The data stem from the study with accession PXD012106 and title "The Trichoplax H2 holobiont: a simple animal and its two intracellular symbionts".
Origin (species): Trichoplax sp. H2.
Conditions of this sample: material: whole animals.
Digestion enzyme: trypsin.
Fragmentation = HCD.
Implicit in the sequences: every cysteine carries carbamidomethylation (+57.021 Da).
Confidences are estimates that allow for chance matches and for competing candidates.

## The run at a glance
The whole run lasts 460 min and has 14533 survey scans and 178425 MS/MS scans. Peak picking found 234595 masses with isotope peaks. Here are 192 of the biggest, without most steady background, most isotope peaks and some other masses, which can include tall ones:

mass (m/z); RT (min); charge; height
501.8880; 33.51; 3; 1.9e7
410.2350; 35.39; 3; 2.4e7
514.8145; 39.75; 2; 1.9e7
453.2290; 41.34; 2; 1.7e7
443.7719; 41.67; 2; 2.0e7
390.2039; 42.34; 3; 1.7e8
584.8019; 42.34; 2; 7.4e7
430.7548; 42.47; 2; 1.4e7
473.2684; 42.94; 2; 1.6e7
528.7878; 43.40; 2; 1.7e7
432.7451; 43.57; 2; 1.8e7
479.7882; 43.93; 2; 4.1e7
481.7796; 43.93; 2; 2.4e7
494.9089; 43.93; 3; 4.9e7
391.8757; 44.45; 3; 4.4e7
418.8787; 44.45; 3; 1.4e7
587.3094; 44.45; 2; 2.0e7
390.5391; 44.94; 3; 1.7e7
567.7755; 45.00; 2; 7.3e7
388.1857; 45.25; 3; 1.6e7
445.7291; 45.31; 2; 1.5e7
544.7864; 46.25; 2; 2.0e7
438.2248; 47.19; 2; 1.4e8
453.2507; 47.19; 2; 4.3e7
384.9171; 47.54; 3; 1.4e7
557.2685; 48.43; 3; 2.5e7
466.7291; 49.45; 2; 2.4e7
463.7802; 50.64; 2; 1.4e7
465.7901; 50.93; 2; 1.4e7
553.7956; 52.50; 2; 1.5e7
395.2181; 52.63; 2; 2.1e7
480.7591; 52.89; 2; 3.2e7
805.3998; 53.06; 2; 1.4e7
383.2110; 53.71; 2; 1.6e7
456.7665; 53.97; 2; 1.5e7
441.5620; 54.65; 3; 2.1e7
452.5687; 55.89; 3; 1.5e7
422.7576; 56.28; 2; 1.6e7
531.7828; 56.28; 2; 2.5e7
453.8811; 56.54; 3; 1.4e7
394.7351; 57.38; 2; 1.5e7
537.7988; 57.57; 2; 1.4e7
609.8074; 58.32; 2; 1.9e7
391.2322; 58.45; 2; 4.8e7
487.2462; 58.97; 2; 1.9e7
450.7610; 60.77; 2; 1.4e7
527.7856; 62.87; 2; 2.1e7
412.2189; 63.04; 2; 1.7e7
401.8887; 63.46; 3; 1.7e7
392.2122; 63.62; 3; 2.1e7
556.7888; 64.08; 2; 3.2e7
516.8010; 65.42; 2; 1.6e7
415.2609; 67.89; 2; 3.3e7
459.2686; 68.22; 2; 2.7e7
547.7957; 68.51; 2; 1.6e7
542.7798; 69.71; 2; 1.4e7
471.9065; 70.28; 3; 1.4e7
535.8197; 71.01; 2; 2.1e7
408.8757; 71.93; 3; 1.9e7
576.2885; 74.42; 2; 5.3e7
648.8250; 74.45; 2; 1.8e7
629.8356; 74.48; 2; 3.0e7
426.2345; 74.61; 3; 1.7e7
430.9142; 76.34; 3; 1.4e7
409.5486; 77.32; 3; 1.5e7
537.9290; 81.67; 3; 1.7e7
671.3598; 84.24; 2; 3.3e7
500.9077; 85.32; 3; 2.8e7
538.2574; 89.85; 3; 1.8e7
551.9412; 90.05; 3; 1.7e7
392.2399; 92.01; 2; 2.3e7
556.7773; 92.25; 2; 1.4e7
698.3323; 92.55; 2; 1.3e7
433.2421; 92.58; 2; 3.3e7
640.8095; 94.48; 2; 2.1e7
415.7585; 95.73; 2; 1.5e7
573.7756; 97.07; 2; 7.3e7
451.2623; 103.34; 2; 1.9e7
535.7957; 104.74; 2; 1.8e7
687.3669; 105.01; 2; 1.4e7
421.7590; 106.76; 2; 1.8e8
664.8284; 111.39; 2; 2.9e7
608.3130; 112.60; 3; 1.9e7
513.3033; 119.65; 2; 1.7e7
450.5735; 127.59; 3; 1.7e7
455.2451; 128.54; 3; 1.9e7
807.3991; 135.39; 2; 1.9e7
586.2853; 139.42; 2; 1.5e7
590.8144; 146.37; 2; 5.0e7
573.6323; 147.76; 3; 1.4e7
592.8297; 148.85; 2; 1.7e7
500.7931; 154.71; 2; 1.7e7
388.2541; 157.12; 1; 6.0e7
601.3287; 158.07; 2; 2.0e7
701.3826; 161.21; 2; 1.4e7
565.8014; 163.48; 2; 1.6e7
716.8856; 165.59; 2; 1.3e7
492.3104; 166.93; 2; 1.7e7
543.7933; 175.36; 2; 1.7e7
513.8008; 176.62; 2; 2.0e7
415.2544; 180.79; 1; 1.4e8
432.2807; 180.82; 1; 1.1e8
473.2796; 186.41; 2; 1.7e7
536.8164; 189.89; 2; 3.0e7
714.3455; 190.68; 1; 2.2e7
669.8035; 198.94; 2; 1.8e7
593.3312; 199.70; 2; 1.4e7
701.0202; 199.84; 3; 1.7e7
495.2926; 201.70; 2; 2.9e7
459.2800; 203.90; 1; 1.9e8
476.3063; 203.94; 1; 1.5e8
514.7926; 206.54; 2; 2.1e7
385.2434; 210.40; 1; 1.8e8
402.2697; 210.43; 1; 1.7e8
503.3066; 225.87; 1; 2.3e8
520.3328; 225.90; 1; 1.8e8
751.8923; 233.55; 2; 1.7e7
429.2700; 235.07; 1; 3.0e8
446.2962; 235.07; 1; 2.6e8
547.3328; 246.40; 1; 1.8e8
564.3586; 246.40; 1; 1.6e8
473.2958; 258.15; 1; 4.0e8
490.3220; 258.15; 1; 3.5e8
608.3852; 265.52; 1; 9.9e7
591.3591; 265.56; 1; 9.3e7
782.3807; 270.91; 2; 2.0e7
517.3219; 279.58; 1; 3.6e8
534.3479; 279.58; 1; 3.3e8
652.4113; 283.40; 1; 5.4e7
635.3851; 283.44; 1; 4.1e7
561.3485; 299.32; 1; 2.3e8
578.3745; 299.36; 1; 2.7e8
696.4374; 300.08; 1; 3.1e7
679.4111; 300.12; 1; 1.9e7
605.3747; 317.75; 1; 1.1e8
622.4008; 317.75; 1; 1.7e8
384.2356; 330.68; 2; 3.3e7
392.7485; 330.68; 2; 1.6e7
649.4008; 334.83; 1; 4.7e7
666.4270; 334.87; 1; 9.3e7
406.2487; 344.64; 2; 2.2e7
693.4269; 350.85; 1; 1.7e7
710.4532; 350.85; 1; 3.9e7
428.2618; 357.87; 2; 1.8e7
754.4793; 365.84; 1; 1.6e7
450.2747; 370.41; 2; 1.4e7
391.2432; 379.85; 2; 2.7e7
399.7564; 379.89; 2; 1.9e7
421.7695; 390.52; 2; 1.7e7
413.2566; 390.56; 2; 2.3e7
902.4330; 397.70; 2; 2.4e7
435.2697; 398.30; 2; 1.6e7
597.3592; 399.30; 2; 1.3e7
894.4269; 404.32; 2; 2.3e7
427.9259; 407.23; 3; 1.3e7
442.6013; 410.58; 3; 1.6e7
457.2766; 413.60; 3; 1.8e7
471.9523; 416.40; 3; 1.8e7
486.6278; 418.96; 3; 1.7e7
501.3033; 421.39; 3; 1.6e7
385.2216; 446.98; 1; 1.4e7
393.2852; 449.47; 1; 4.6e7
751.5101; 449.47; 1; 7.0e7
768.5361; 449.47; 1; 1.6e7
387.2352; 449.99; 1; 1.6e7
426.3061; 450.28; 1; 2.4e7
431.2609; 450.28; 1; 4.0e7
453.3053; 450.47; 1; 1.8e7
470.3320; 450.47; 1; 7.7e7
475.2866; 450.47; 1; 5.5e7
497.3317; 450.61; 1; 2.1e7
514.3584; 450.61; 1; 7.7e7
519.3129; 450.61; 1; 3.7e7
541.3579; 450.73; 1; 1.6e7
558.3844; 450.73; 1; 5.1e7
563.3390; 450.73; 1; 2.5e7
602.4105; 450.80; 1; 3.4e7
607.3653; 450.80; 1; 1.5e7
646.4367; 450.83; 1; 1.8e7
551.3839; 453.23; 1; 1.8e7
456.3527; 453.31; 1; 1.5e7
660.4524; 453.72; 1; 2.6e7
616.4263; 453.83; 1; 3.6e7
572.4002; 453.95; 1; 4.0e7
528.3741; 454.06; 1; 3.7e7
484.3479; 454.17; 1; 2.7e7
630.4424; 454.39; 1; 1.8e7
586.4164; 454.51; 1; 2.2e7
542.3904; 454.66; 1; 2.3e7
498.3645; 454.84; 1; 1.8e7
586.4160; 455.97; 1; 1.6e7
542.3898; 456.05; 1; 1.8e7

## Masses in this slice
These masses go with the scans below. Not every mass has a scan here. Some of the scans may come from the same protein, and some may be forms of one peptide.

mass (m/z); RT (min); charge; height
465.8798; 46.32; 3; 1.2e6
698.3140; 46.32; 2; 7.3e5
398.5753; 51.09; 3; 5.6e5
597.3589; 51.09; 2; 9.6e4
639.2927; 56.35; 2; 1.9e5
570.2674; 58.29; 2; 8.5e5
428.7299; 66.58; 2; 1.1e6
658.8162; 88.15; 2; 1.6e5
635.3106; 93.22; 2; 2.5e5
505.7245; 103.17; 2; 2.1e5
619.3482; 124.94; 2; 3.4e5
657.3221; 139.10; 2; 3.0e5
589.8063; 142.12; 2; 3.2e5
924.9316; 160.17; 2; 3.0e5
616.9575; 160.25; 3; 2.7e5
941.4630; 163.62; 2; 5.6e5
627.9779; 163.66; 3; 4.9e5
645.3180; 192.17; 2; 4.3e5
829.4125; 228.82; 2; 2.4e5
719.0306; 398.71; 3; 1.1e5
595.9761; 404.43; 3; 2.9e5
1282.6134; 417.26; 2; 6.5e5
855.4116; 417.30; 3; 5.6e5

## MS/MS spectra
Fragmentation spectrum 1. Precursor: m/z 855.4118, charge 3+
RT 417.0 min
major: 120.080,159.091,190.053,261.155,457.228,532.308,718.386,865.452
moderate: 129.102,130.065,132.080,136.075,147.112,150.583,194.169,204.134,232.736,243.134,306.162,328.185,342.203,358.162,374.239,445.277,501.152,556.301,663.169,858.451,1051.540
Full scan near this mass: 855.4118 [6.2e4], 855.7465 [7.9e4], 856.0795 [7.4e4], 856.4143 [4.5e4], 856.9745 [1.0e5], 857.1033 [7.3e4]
Ions assigned: 147.112 (y1); 204.134 (y2); 261.155 (y3); 374.239 (y4); 445.277 (y5); 532.308 (y6); 718.386 (y7); 865.452 (y8); 1051.540 (y9); 328.185 (b3); 457.228 (b4); 556.301 (b5); 129.102 (y1-H2O); 243.134 (internal IE); 342.203 (internal IEV); 358.162 (internal DIE); 120.080 (Imm-F); 159.091 (Imm-W)
First choice: VDIEVINEDDELEWFWSALGGK, very high
Source protein: HP domain-containing protein (TRIADDRAFT_29447, B3S5C6, Trichoplax adhaerens)

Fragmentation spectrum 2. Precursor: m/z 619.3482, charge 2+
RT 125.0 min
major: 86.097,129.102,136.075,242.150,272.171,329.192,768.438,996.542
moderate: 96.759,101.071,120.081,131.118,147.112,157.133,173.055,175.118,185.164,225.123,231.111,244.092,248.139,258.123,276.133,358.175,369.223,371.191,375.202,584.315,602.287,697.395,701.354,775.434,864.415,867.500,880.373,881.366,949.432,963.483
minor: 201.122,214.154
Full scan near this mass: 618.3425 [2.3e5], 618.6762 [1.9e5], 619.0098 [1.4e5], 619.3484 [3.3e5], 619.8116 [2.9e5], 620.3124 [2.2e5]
Ions assigned: 175.118 (y1); 272.171 (y2); 369.223 (y3); 584.315 (y5); 697.395 (y6); 768.438 (y7); 867.500 (y8); 996.542 (y9); 242.150 (b2); 371.191 (b3); 225.123 (b2-NH3); 214.154 (a2); 201.122 (internal LS); 86.097 (Imm-L/I); 101.071 (Imm-Q)
First choice: LQEVALSQPPR, very high
Source protein: HP domain-containing protein (TRIADDRAFT_29447, B3S5C6, Trichoplax adhaerens)
Likely interfering peptide: QFVYVSQDPR (2+), giving 276.133 (b2); 375.202 (b3); 602.287 (y5); 701.354 (y6); 864.415 (y7); 963.483 (y8)

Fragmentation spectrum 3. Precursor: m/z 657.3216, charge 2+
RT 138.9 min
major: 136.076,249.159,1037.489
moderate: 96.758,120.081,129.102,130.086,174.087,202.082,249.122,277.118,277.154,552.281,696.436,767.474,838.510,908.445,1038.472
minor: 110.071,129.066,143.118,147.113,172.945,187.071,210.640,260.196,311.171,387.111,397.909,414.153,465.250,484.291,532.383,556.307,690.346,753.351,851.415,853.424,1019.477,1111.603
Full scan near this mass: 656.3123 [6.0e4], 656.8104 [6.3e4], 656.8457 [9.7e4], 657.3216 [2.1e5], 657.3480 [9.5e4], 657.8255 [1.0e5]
Ions assigned: 147.113 (y1); 465.250 (y4); 552.281 (y5); 908.445 (y9); 1037.489 (y10); 277.154 (b2); 129.102 (y1-H2O); 130.086 (y1-NH3); 1019.477 (y10-H2O); 249.159 (a2); 187.071 (internal EG); 120.081 (Imm-F); 136.076 (Imm-Y)
First choice: YIEGGIESGFNK, very high
Source protein: HP domain-containing protein (TRIADDRAFT_29447, B3S5C6, Trichoplax adhaerens)
Likely interfering peptide: NSSDAAAVLSHLK (2+), giving 202.082 (b2); 260.196 (y2); 484.291 (y4); 696.436 (y6); 767.474 (y7); 838.510 (y8); 1111.603 (y11)

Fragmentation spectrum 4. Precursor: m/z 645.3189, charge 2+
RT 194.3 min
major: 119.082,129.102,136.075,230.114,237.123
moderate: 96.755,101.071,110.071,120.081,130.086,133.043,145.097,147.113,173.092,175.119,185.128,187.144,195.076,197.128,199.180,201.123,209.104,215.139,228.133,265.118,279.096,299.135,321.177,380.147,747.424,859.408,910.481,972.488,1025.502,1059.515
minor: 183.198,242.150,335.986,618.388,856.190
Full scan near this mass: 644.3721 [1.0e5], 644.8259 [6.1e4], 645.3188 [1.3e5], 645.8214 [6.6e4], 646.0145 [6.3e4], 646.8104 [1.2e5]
Ions assigned: 147.113 (y1); 321.177 (y3); 618.388 (y6); 747.424 (y7); 910.481 (y8); 1025.502 (y9); 265.118 (b2); 380.147 (b3); 129.102 (y1-H2O); 130.086 (y1-NH3); 237.123 (a2); 185.128 (internal AL); 201.123 (internal IS); 279.096 (internal YD); 136.075 (Imm-Y)
First choice: TYDYEALISSK, very high
Source protein: HP domain-containing protein (TRIADDRAFT_29447, B3S5C6, Trichoplax adhaerens)

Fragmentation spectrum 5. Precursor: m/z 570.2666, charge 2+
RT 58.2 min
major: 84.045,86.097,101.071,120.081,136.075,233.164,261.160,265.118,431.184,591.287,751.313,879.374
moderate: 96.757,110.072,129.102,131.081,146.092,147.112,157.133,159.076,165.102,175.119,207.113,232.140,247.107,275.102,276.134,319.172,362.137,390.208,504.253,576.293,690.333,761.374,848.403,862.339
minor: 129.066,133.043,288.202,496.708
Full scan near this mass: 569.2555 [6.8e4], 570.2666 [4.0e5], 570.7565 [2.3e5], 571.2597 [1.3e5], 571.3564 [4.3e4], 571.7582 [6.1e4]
Ions assigned: 175.119 (y1); 232.140 (y2); 319.172 (y3); 390.208 (y4); 504.253 (y5); 591.287 (y6); 751.313 (y7); 879.374 (y8); 261.160 (b2); 862.339 (y8-NH3); 431.184 (y8-H2O 2+); 233.164 (a2); 131.081 (internal AS-CO); 159.076 (internal AS); 276.134 (internal FQ); 84.045 (Imm-Q-NH3); 86.097 (Imm-L/I); 101.071 (Imm-Q); 120.081 (Imm-F); 133.043 (Imm-C(cam))
First choice: LFQCSNASGR, very high
Source protein: HP domain-containing protein (TRIADDRAFT_29447, B3S5C6, Trichoplax adhaerens)

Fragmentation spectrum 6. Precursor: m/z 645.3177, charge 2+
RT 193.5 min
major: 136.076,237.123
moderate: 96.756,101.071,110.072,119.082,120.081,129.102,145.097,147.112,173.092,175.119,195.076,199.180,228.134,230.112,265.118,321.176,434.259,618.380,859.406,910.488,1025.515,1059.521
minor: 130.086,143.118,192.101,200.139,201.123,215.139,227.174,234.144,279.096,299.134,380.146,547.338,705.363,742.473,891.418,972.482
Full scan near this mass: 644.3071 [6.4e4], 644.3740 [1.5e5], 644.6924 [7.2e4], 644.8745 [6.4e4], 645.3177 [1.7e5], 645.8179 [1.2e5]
The same precursor as scan 4. Recurring here: scan 4's b2, b3, y1, y3, y6, y8 and y9.
Ions assigned: 147.112 (y1); 234.144 (y2); 321.176 (y3); 434.259 (y4); 547.338 (y5); 618.380 (y6); 910.488 (y8); 1025.515 (y9); 265.118 (b2); 380.146 (b3); 129.102 (y1-H2O); 130.086 (y1-NH3); 237.123 (a2); 199.180 (internal LI-CO); 201.123 (internal IS); 227.174 (internal LI); 279.096 (internal YD); 136.076 (Imm-Y)
First choice: TYDYEALISSK, very high
Source protein: HP domain-containing protein (TRIADDRAFT_29447, B3S5C6, Trichoplax adhaerens)

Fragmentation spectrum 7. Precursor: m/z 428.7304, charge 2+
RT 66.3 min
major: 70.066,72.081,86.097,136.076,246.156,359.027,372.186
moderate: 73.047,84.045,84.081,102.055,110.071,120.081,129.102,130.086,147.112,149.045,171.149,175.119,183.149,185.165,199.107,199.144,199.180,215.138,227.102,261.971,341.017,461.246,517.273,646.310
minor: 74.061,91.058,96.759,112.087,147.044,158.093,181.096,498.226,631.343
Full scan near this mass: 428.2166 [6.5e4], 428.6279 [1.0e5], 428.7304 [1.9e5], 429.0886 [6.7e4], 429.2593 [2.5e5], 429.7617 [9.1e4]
Ions assigned: 175.119 (y1); 246.156 (y2); 517.273 (y5); 646.310 (y6); 372.186 (y7 2+); 158.093 (y1-NH3); 183.149 (a2); 199.107 (internal PE-CO); 227.102 (internal PE); 70.066 (Imm-P); 72.081 (Imm-V); 84.045 (Imm-E-H2O); 86.097 (Imm-L/I); 102.055 (Imm-E); 112.087 (Imm-R-NH3)
First choice: LPEGVDAR, very high
Source protein: HP domain-containing protein (TRIADDRAFT_29447, B3S5C6, Trichoplax adhaerens)

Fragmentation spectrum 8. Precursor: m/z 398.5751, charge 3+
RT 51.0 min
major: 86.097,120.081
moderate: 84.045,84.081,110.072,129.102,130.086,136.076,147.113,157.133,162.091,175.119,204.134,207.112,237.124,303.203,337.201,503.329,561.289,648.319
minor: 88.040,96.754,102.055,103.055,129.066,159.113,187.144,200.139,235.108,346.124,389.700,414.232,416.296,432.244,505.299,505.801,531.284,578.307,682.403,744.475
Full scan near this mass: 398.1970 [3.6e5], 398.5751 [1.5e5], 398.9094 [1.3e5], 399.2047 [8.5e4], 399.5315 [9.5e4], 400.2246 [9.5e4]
Ions assigned: 175.119 (y1); 416.296 (y3); 503.329 (y4); 744.475 (y6); 505.299 (y8 2+); 337.201 (y8 3+); 578.307 (b5); 200.139 (y3-NH3 2+); 561.289 (b5-NH3); 157.133 (a2); 84.045 (Imm-Q-NH3); 84.081 (Imm-K-NH3); 86.097 (Imm-L/I); 110.072 (Imm-H); 505.801 (y8 2+ isotope)
First choice: ALHQQLSLKR, very high
Source protein: HP domain-containing protein (TRIADDRAFT_29447, B3S5C6, Trichoplax adhaerens)

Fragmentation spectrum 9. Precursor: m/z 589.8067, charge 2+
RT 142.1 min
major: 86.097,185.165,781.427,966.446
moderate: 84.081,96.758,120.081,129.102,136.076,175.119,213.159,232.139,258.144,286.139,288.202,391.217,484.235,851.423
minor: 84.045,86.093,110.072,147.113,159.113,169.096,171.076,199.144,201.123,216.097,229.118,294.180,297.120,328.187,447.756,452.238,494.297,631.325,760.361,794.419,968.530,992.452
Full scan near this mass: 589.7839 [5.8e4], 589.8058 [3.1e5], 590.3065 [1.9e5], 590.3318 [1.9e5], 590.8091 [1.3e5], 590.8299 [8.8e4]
Ions assigned: 147.113 (y1); 294.180 (y2); 494.297 (y4); 851.423 (y8); 966.446 (y9); 213.159 (b2); 328.187 (b3); 129.102 (y1-H2O); 185.165 (a2); 201.123 (internal SI); 229.118 (internal ID); 286.139 (internal IDG); 84.045 (Imm-E-H2O); 84.081 (Imm-K-NH3); 86.097 (Imm-L/I); 120.081 (Imm-F)
First choice: VIDGGENSIFK, very high
Source protein: HP domain-containing protein (TRIADDRAFT_29447, B3S5C6, Trichoplax adhaerens)

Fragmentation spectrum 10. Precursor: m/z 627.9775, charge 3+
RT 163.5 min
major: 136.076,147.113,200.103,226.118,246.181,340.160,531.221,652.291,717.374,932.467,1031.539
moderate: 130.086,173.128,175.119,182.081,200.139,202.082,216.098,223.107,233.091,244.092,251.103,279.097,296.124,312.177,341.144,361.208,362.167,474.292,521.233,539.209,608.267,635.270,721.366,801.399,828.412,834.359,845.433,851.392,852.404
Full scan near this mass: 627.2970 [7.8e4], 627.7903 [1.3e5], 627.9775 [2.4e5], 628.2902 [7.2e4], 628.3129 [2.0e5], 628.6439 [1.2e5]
Ions assigned: 147.113 (y1); 246.181 (y2); 361.208 (y3); 474.292 (y4); 717.374 (y6); 845.433 (y7); 932.467 (y8); 1031.539 (y9); 251.103 (b2); 539.209 (b5); 652.291 (b6); 851.392 (b8); 130.086 (y1-NH3); 828.412 (y7-NH3); 233.091 (b2-H2O); 635.270 (b6-NH3); 834.359 (b8-NH3); 223.107 (a2); 200.103 (internal AQ); 202.082 (internal SN); 216.098 (internal SQ); 244.092 (internal NE); 136.076 (Imm-Y)
First choice: YSSSNIAQVSQNEIDVK, very high
Source protein: HP domain-containing protein (TRIADDRAFT_29447, B3S5C6, Trichoplax adhaerens)

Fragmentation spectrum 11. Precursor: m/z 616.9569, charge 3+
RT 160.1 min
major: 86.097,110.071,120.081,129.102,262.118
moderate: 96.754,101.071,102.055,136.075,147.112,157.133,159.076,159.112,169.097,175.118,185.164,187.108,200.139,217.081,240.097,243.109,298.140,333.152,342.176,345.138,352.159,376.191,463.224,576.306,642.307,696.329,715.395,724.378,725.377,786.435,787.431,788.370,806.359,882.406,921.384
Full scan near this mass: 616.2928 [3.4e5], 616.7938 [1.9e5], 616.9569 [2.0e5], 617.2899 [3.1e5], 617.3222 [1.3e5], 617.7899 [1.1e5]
Ions assigned: 175.118 (y1); 376.191 (y3); 463.224 (y4); 576.306 (y5); 806.359 (y7); 921.384 (y8); 243.109 (b2); 342.176 (b3); 86.097 (Imm-L/I); 101.071 (Imm-Q); 102.055 (Imm-E)
First choice: NQVLSAESVDDDISSNR, very high
Source protein: HP domain-containing protein (TRIADDRAFT_29447, B3S5C6, Trichoplax adhaerens)

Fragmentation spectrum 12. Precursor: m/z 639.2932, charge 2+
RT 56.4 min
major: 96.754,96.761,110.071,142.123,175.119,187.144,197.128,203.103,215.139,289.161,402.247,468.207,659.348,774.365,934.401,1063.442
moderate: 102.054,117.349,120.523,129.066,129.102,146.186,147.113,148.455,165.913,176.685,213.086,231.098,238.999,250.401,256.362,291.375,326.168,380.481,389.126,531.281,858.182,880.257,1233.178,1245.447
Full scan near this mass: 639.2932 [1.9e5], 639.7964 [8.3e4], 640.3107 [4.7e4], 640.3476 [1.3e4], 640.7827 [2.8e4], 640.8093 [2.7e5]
Ions assigned: 175.119 (y1); 289.161 (y2); 402.247 (y3); 531.281 (y4); 659.348 (y5); 774.365 (y6); 934.401 (y7); 1063.442 (y8); 215.139 (b2); 197.128 (b2-H2O); 326.168 (b3-H2O); 187.144 (a2); 203.103 (internal TE-CO); 213.086 (internal TE-H2O); 231.098 (internal TE); 102.054 (Imm-E)
First choice: ITECDQEINR, very high
Source protein: G domain-containing protein (TRIADDRAFT_57167, B3S0T9, Trichoplax adhaerens)

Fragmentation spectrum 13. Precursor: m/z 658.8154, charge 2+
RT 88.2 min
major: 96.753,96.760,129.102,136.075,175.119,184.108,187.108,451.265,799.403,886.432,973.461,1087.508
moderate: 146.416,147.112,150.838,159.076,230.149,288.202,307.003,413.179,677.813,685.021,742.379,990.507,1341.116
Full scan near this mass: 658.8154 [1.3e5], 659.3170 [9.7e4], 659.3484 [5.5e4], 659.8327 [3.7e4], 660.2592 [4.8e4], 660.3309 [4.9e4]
Ions assigned: 175.119 (y1); 288.202 (y2); 451.265 (y3); 742.379 (y5); 799.403 (y6); 886.432 (y7); 973.461 (y8); 1087.508 (y10); 413.179 (b6-H2O); 159.076 (internal GT); 136.075 (Imm-Y)
First choice: AGTGGSSGYQYLR, very high
Source protein: Tryptophan 2,3-dioxygenase (TRIADDRAFT_25841, B3RXF3, Trichoplax adhaerens)

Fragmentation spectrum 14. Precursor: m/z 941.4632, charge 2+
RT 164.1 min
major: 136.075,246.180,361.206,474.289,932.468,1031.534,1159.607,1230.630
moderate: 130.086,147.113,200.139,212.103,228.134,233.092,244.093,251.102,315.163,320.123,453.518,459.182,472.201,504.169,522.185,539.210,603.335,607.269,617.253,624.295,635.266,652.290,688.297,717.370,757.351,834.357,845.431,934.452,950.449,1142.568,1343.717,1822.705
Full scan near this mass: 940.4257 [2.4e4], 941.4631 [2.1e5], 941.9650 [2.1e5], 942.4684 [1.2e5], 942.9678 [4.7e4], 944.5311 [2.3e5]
Same neutral mass as scan 10, at another charge. Recurring here: that scan's y1, y2, y3, y4, y6, y7, y8 and y9.
Ions assigned: 147.113 (y1); 246.180 (y2); 361.206 (y3); 474.289 (y4); 603.335 (y5); 717.370 (y6); 845.431 (y7); 932.468 (y8); 1031.534 (y9); 1159.607 (y10); 1230.630 (y11); 1343.717 (y12); 251.102 (b2); 539.210 (b5); 652.290 (b6); 950.449 (b9); 130.086 (y1-NH3); 1142.568 (y10-NH3); 233.092 (b2-H2O); 320.123 (b3-H2O); 522.185 (b5-NH3); 635.266 (b6-NH3); 834.357 (b8-NH3); 624.295 (a6); 200.139 (internal NI-CO); 228.134 (internal NI); 244.093 (internal NE); 315.163 (internal SNI); 459.182 (internal SQNE); 472.201 (internal NEID); 136.075 (Imm-Y)
First choice: YSSSNIAQVSQNEIDVK, very high
Source protein: HP domain-containing protein (TRIADDRAFT_29447, B3S5C6, Trichoplax adhaerens)

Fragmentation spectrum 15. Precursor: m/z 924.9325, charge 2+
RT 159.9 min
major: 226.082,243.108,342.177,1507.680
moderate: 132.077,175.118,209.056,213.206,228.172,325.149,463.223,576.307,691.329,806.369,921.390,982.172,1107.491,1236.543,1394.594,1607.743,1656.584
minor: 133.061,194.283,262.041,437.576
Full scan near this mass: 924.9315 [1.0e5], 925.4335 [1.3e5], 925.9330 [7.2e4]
The same neutral mass as scan 11, at another charge and at about the same time. Recurring here: scan 11's b2, b3, y1, y4, y5, y7 and y8.
Ions assigned: 175.118 (y1); 463.223 (y4); 576.307 (y5); 691.329 (y6); 806.369 (y7); 921.390 (y8); 1107.491 (y10); 1236.543 (y11); 1394.594 (y13); 1507.680 (y14); 243.108 (b2); 342.177 (b3); 226.082 (b2-NH3); 325.149 (b3-NH3)
First choice: NQVLSAESVDDDISSNR, very high
Source protein: HP domain-containing protein (TRIADDRAFT_29447, B3S5C6, Trichoplax adhaerens)

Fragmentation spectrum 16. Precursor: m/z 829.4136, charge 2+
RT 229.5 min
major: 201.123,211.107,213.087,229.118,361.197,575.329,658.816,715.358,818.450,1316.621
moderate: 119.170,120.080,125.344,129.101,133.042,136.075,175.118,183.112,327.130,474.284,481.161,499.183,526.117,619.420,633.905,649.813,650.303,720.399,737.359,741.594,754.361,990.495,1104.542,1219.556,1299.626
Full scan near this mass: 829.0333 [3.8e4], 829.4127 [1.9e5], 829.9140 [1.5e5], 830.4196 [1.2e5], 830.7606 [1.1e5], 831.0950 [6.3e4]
Ions assigned: 175.118 (y1); 361.197 (y2); 474.284 (y3); 575.329 (y4); 818.450 (y7); 990.495 (y9); 1104.542 (y10); 1219.556 (y11); 1316.621 (y12); 658.816 (y12 2+); 715.358 (y13 2+); 229.118 (b2); 649.813 (y12-H2O 2+); 211.107 (b2-H2O); 201.123 (a2); 213.087 (internal PD); 327.130 (internal PDN)
First choice: EVLPDNGDGSVTIWR, very high
Source protein: HP domain-containing protein (TRIADDRAFT_29447, B3S5C6, Trichoplax adhaerens)

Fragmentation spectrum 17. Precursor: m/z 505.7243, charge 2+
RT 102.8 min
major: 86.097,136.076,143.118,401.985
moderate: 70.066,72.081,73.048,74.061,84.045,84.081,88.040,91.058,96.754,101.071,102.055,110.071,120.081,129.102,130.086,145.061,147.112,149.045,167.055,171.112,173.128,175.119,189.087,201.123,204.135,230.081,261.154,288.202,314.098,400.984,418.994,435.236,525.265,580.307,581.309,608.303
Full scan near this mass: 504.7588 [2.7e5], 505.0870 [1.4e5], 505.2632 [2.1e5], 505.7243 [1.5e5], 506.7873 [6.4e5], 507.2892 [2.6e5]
Ions assigned: 147.112 (y1); 204.135 (y2); 608.303 (y6); 129.102 (y1-H2O); 130.086 (y1-NH3); 314.098 (b3-H2O); 102.055 (a1); 84.045 (Imm-E-H2O); 84.081 (Imm-K-NH3); 88.040 (Imm-D); 120.081 (Imm-F)
First choice: [Acetyl]-SDSAFEGAGK, high
Source protein: HP domain-containing protein (TRIADDRAFT_29447, B3S5C6, Trichoplax adhaerens)

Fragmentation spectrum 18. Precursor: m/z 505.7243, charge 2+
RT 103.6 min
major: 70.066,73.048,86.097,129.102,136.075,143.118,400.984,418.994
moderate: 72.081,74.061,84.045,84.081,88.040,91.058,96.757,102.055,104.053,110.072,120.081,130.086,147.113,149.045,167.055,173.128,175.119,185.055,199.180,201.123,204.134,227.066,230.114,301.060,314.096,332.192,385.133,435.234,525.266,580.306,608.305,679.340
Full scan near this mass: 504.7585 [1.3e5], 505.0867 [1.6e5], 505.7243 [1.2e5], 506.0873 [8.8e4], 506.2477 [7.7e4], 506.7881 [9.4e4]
Same precursor as scan 17. Recurring here: scan 17's y1, y2 and y6.
Ions assigned: 147.113 (y1); 204.134 (y2); 332.192 (y4); 608.305 (y6); 679.340 (y7); 129.102 (y1-H2O); 130.086 (y1-NH3); 227.066 (b2-H2O); 314.096 (b3-H2O); 385.133 (b4-H2O); 102.055 (a1); 84.045 (Imm-E-H2O); 84.081 (Imm-K-NH3); 88.040 (Imm-D); 120.081 (Imm-F)
First choice: [Acetyl]-SDSAFEGAGK, very high
Source protein: HP domain-containing protein (TRIADDRAFT_29447, B3S5C6, Trichoplax adhaerens)

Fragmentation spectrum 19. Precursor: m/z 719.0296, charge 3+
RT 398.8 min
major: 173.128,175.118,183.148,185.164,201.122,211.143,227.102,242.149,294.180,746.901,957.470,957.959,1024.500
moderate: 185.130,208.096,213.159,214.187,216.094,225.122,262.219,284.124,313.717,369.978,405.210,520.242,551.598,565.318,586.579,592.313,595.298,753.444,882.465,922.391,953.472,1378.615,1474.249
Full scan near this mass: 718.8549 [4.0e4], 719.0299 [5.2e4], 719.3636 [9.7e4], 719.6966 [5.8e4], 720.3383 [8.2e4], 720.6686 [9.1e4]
Ions assigned: 294.180 (y2); 953.472 (y7); 1024.500 (y8); 957.470 (y15 2+); 242.149 (b2); 405.210 (b3); 520.242 (b4); 225.122 (b2-NH3)
First choice: IQYDLQQEIACIEKEFK, high
Source protein: G domain-containing protein (TRIADDRAFT_57167, B3S0T9, Trichoplax adhaerens)

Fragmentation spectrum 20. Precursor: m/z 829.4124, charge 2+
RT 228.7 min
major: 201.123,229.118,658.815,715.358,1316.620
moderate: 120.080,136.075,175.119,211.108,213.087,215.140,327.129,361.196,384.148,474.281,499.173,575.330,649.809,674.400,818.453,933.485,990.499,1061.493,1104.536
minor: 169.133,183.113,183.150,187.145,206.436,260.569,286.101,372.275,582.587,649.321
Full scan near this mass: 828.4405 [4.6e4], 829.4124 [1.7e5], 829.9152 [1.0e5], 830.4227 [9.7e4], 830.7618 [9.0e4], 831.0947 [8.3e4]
Same precursor as scan 16. Shared peaks include scan 16's y3, y4, y7, y9, y10, y12, y12 2+ and y13 2+.
Ions assigned: 175.119 (y1); 361.196 (y2); 474.281 (y3); 575.330 (y4); 674.400 (y5); 818.453 (y7); 933.485 (y8); 990.499 (y9); 1104.536 (y10); 1316.620 (y12); 658.815 (y12 2+); 715.358 (y13 2+); 229.118 (b2); 649.809 (y12-H2O 2+); 211.108 (b2-H2O); 201.123 (a2); 187.145 (internal TI-CO); 213.087 (internal PD); 215.140 (internal TI); 327.129 (internal PDN); 384.148 (internal PDNG)
First choice: EVLPDNGDGSVTIWR, very high
Source protein: HP domain-containing protein (TRIADDRAFT_29447, B3S5C6, Trichoplax adhaerens)

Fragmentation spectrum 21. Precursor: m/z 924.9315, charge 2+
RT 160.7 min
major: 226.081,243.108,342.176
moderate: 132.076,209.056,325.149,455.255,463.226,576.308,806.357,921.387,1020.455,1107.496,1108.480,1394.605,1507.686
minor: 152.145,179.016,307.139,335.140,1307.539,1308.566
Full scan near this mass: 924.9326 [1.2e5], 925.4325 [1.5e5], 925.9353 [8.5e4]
The same neutral mass as scan 11, at another charge. Recurring here: that scan's b2, b3, y4, y5, y7 and y8.
Ions assigned: 463.226 (y4); 576.308 (y5); 806.357 (y7); 921.387 (y8); 1020.455 (y9); 1107.496 (y10); 1394.605 (y13); 1507.686 (y14); 243.108 (b2); 342.176 (b3); 455.255 (b4); 226.081 (b2-NH3); 325.149 (b3-NH3)
First choice: NQVLSAESVDDDISSNR, very high
Source protein: HP domain-containing protein (TRIADDRAFT_29447, B3S5C6, Trichoplax adhaerens)

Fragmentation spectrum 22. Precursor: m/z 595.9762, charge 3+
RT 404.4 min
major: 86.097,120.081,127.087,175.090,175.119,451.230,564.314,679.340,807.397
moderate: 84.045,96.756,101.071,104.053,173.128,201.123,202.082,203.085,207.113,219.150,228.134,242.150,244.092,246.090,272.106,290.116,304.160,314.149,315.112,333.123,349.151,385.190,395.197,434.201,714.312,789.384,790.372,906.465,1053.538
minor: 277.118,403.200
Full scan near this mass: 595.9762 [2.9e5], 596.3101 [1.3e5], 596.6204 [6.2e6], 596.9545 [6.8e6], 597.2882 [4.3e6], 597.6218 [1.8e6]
Ions assigned: 175.119 (y1); 714.312 (y6); 242.150 (b3); 349.151 (y6-NH3 2+); 101.071 (a2); 84.045 (Imm-E-H2O); 86.097 (Imm-L/I)
First choice: GALAEIYQLLHESADR, low
Source protein: THUMP domain-containing protein (TRIADDRAFT_52935, B3RMU9, Trichoplax adhaerens), if the peptide is right
Likely interfering peptide: AMSIMNSFVQDIFER (3+), giving 203.085 (b2); 290.116 (b3); 304.160 (y2); 403.200 (b4); 451.230 (y3); 564.314 (y4); 679.340 (y5); 807.397 (y6); 906.465 (y7); 1053.538 (y8)

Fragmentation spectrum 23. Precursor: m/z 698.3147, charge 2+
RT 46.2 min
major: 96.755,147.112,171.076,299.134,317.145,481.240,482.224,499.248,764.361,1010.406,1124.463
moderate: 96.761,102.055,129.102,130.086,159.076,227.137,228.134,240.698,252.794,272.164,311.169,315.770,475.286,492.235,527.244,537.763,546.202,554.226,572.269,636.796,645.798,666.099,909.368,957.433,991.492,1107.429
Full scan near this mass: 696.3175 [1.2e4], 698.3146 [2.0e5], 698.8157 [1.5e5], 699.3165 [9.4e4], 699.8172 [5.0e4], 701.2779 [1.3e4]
Ions assigned: 492.235 (y4); 909.368 (y7); 1010.406 (y8); 1124.463 (y9); 159.076 (b2); 272.164 (b3); 1107.429 (y9-NH3); 554.226 (y9-NH3 2+); 645.798 (y11-H2O 2+); 102.055 (Imm-E)
First choice: SAINTCQESETR, high
Source protein: G domain-containing protein (TRIADDRAFT_57167, B3S0T9, Trichoplax adhaerens)

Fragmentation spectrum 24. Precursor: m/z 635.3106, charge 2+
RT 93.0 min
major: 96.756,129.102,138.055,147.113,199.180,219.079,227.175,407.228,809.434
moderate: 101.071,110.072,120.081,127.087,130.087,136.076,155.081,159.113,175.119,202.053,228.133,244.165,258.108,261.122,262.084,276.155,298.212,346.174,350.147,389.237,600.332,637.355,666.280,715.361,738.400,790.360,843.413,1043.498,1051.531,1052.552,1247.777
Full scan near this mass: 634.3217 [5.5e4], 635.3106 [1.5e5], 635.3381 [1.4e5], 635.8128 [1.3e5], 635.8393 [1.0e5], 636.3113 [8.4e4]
Ions assigned: 147.113 (y1); 276.155 (y2); 389.237 (y3); 637.355 (y5); 738.400 (y6); 809.434 (y7); 1051.531 (y9); 219.079 (b2); 129.102 (y1-H2O); 130.087 (y1-NH3); 155.081 (b2-CH4SO); 101.071 (Imm-Q); 120.081 (Imm-F)
First choice: AM[Oxidation]NQATTFIEK, very high
Source protein: HP domain-containing protein (TRIADDRAFT_29447, B3S5C6, Trichoplax adhaerens)

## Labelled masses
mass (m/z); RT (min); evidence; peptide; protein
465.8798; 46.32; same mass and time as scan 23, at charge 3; SAINTCQESETR; G domain-containing protein (B3S0T9)
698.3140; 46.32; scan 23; SAINTCQESETR; G domain-containing protein (B3S0T9)
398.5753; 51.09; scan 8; ALHQQLSLKR; HP domain-containing protein (B3S5C6)
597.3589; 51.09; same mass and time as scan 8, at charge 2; ALHQQLSLKR; HP domain-containing protein (B3S5C6)
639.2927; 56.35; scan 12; ITECDQEINR; G domain-containing protein (B3S0T9)
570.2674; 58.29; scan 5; LFQCSNASGR; HP domain-containing protein (B3S5C6)
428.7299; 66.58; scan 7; LPEGVDAR; HP domain-containing protein (B3S5C6)
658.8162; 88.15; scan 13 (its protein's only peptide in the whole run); AGTGGSSGYQYLR; Tryptophan 2,3-dioxygenase (B3RXF3) (rests on one peptide)
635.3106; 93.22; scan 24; AM[Oxidation]NQATTFIEK; HP domain-containing protein (B3S5C6)
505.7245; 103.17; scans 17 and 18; [Acetyl]-SDSAFEGAGK; HP domain-containing protein (B3S5C6)
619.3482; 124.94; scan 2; LQEVALSQPPR; HP domain-containing protein (B3S5C6)
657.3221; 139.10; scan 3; YIEGGIESGFNK; HP domain-containing protein (B3S5C6)
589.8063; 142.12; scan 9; VIDGGENSIFK; HP domain-containing protein (B3S5C6)
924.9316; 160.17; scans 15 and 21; NQVLSAESVDDDISSNR; HP domain-containing protein (B3S5C6)
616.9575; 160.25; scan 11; NQVLSAESVDDDISSNR; HP domain-containing protein (B3S5C6)
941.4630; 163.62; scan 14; YSSSNIAQVSQNEIDVK; HP domain-containing protein (B3S5C6)
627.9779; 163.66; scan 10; YSSSNIAQVSQNEIDVK; HP domain-containing protein (B3S5C6)
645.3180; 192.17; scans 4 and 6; TYDYEALISSK; HP domain-containing protein (B3S5C6)
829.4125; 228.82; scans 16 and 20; EVLPDNGDGSVTIWR; HP domain-containing protein (B3S5C6)
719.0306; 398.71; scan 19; IQYDLQQEIACIEKEFK; G domain-containing protein (B3S0T9)
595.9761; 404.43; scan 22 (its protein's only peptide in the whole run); GALAEIYQLLHESADR (uncertain); THUMP domain-containing protein (B3RMU9), if the peptide is right (rests on one peptide)
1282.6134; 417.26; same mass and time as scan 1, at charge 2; VDIEVINEDDELEWFWSALGGK; HP domain-containing protein (B3S5C6)
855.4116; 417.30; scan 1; VDIEVINEDDELEWFWSALGGK; HP domain-containing protein (B3S5C6)

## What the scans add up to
- Scans 1, 2, 3, 4, 5, 6, 7, 8, 9, 10, 11, 14, 15, 16, 17, 18, 20, 21 and 24: 13 peptides of HP domain-containing protein (TRIADDRAFT_29447, B3S5C6, Trichoplax adhaerens). These scans cover residues 2-11, 113-124, 226-242, 302-312, 324-334, 352-393, 568-589, 598-618 and 740-758 of its 798 residues.
- Scans 12, 19 and 23: 3 peptides of G domain-containing protein (TRIADDRAFT_57167, B3S0T9, Trichoplax adhaerens). These scans cover residues 353-364, 575-584 and 784-800 of its 840 residues.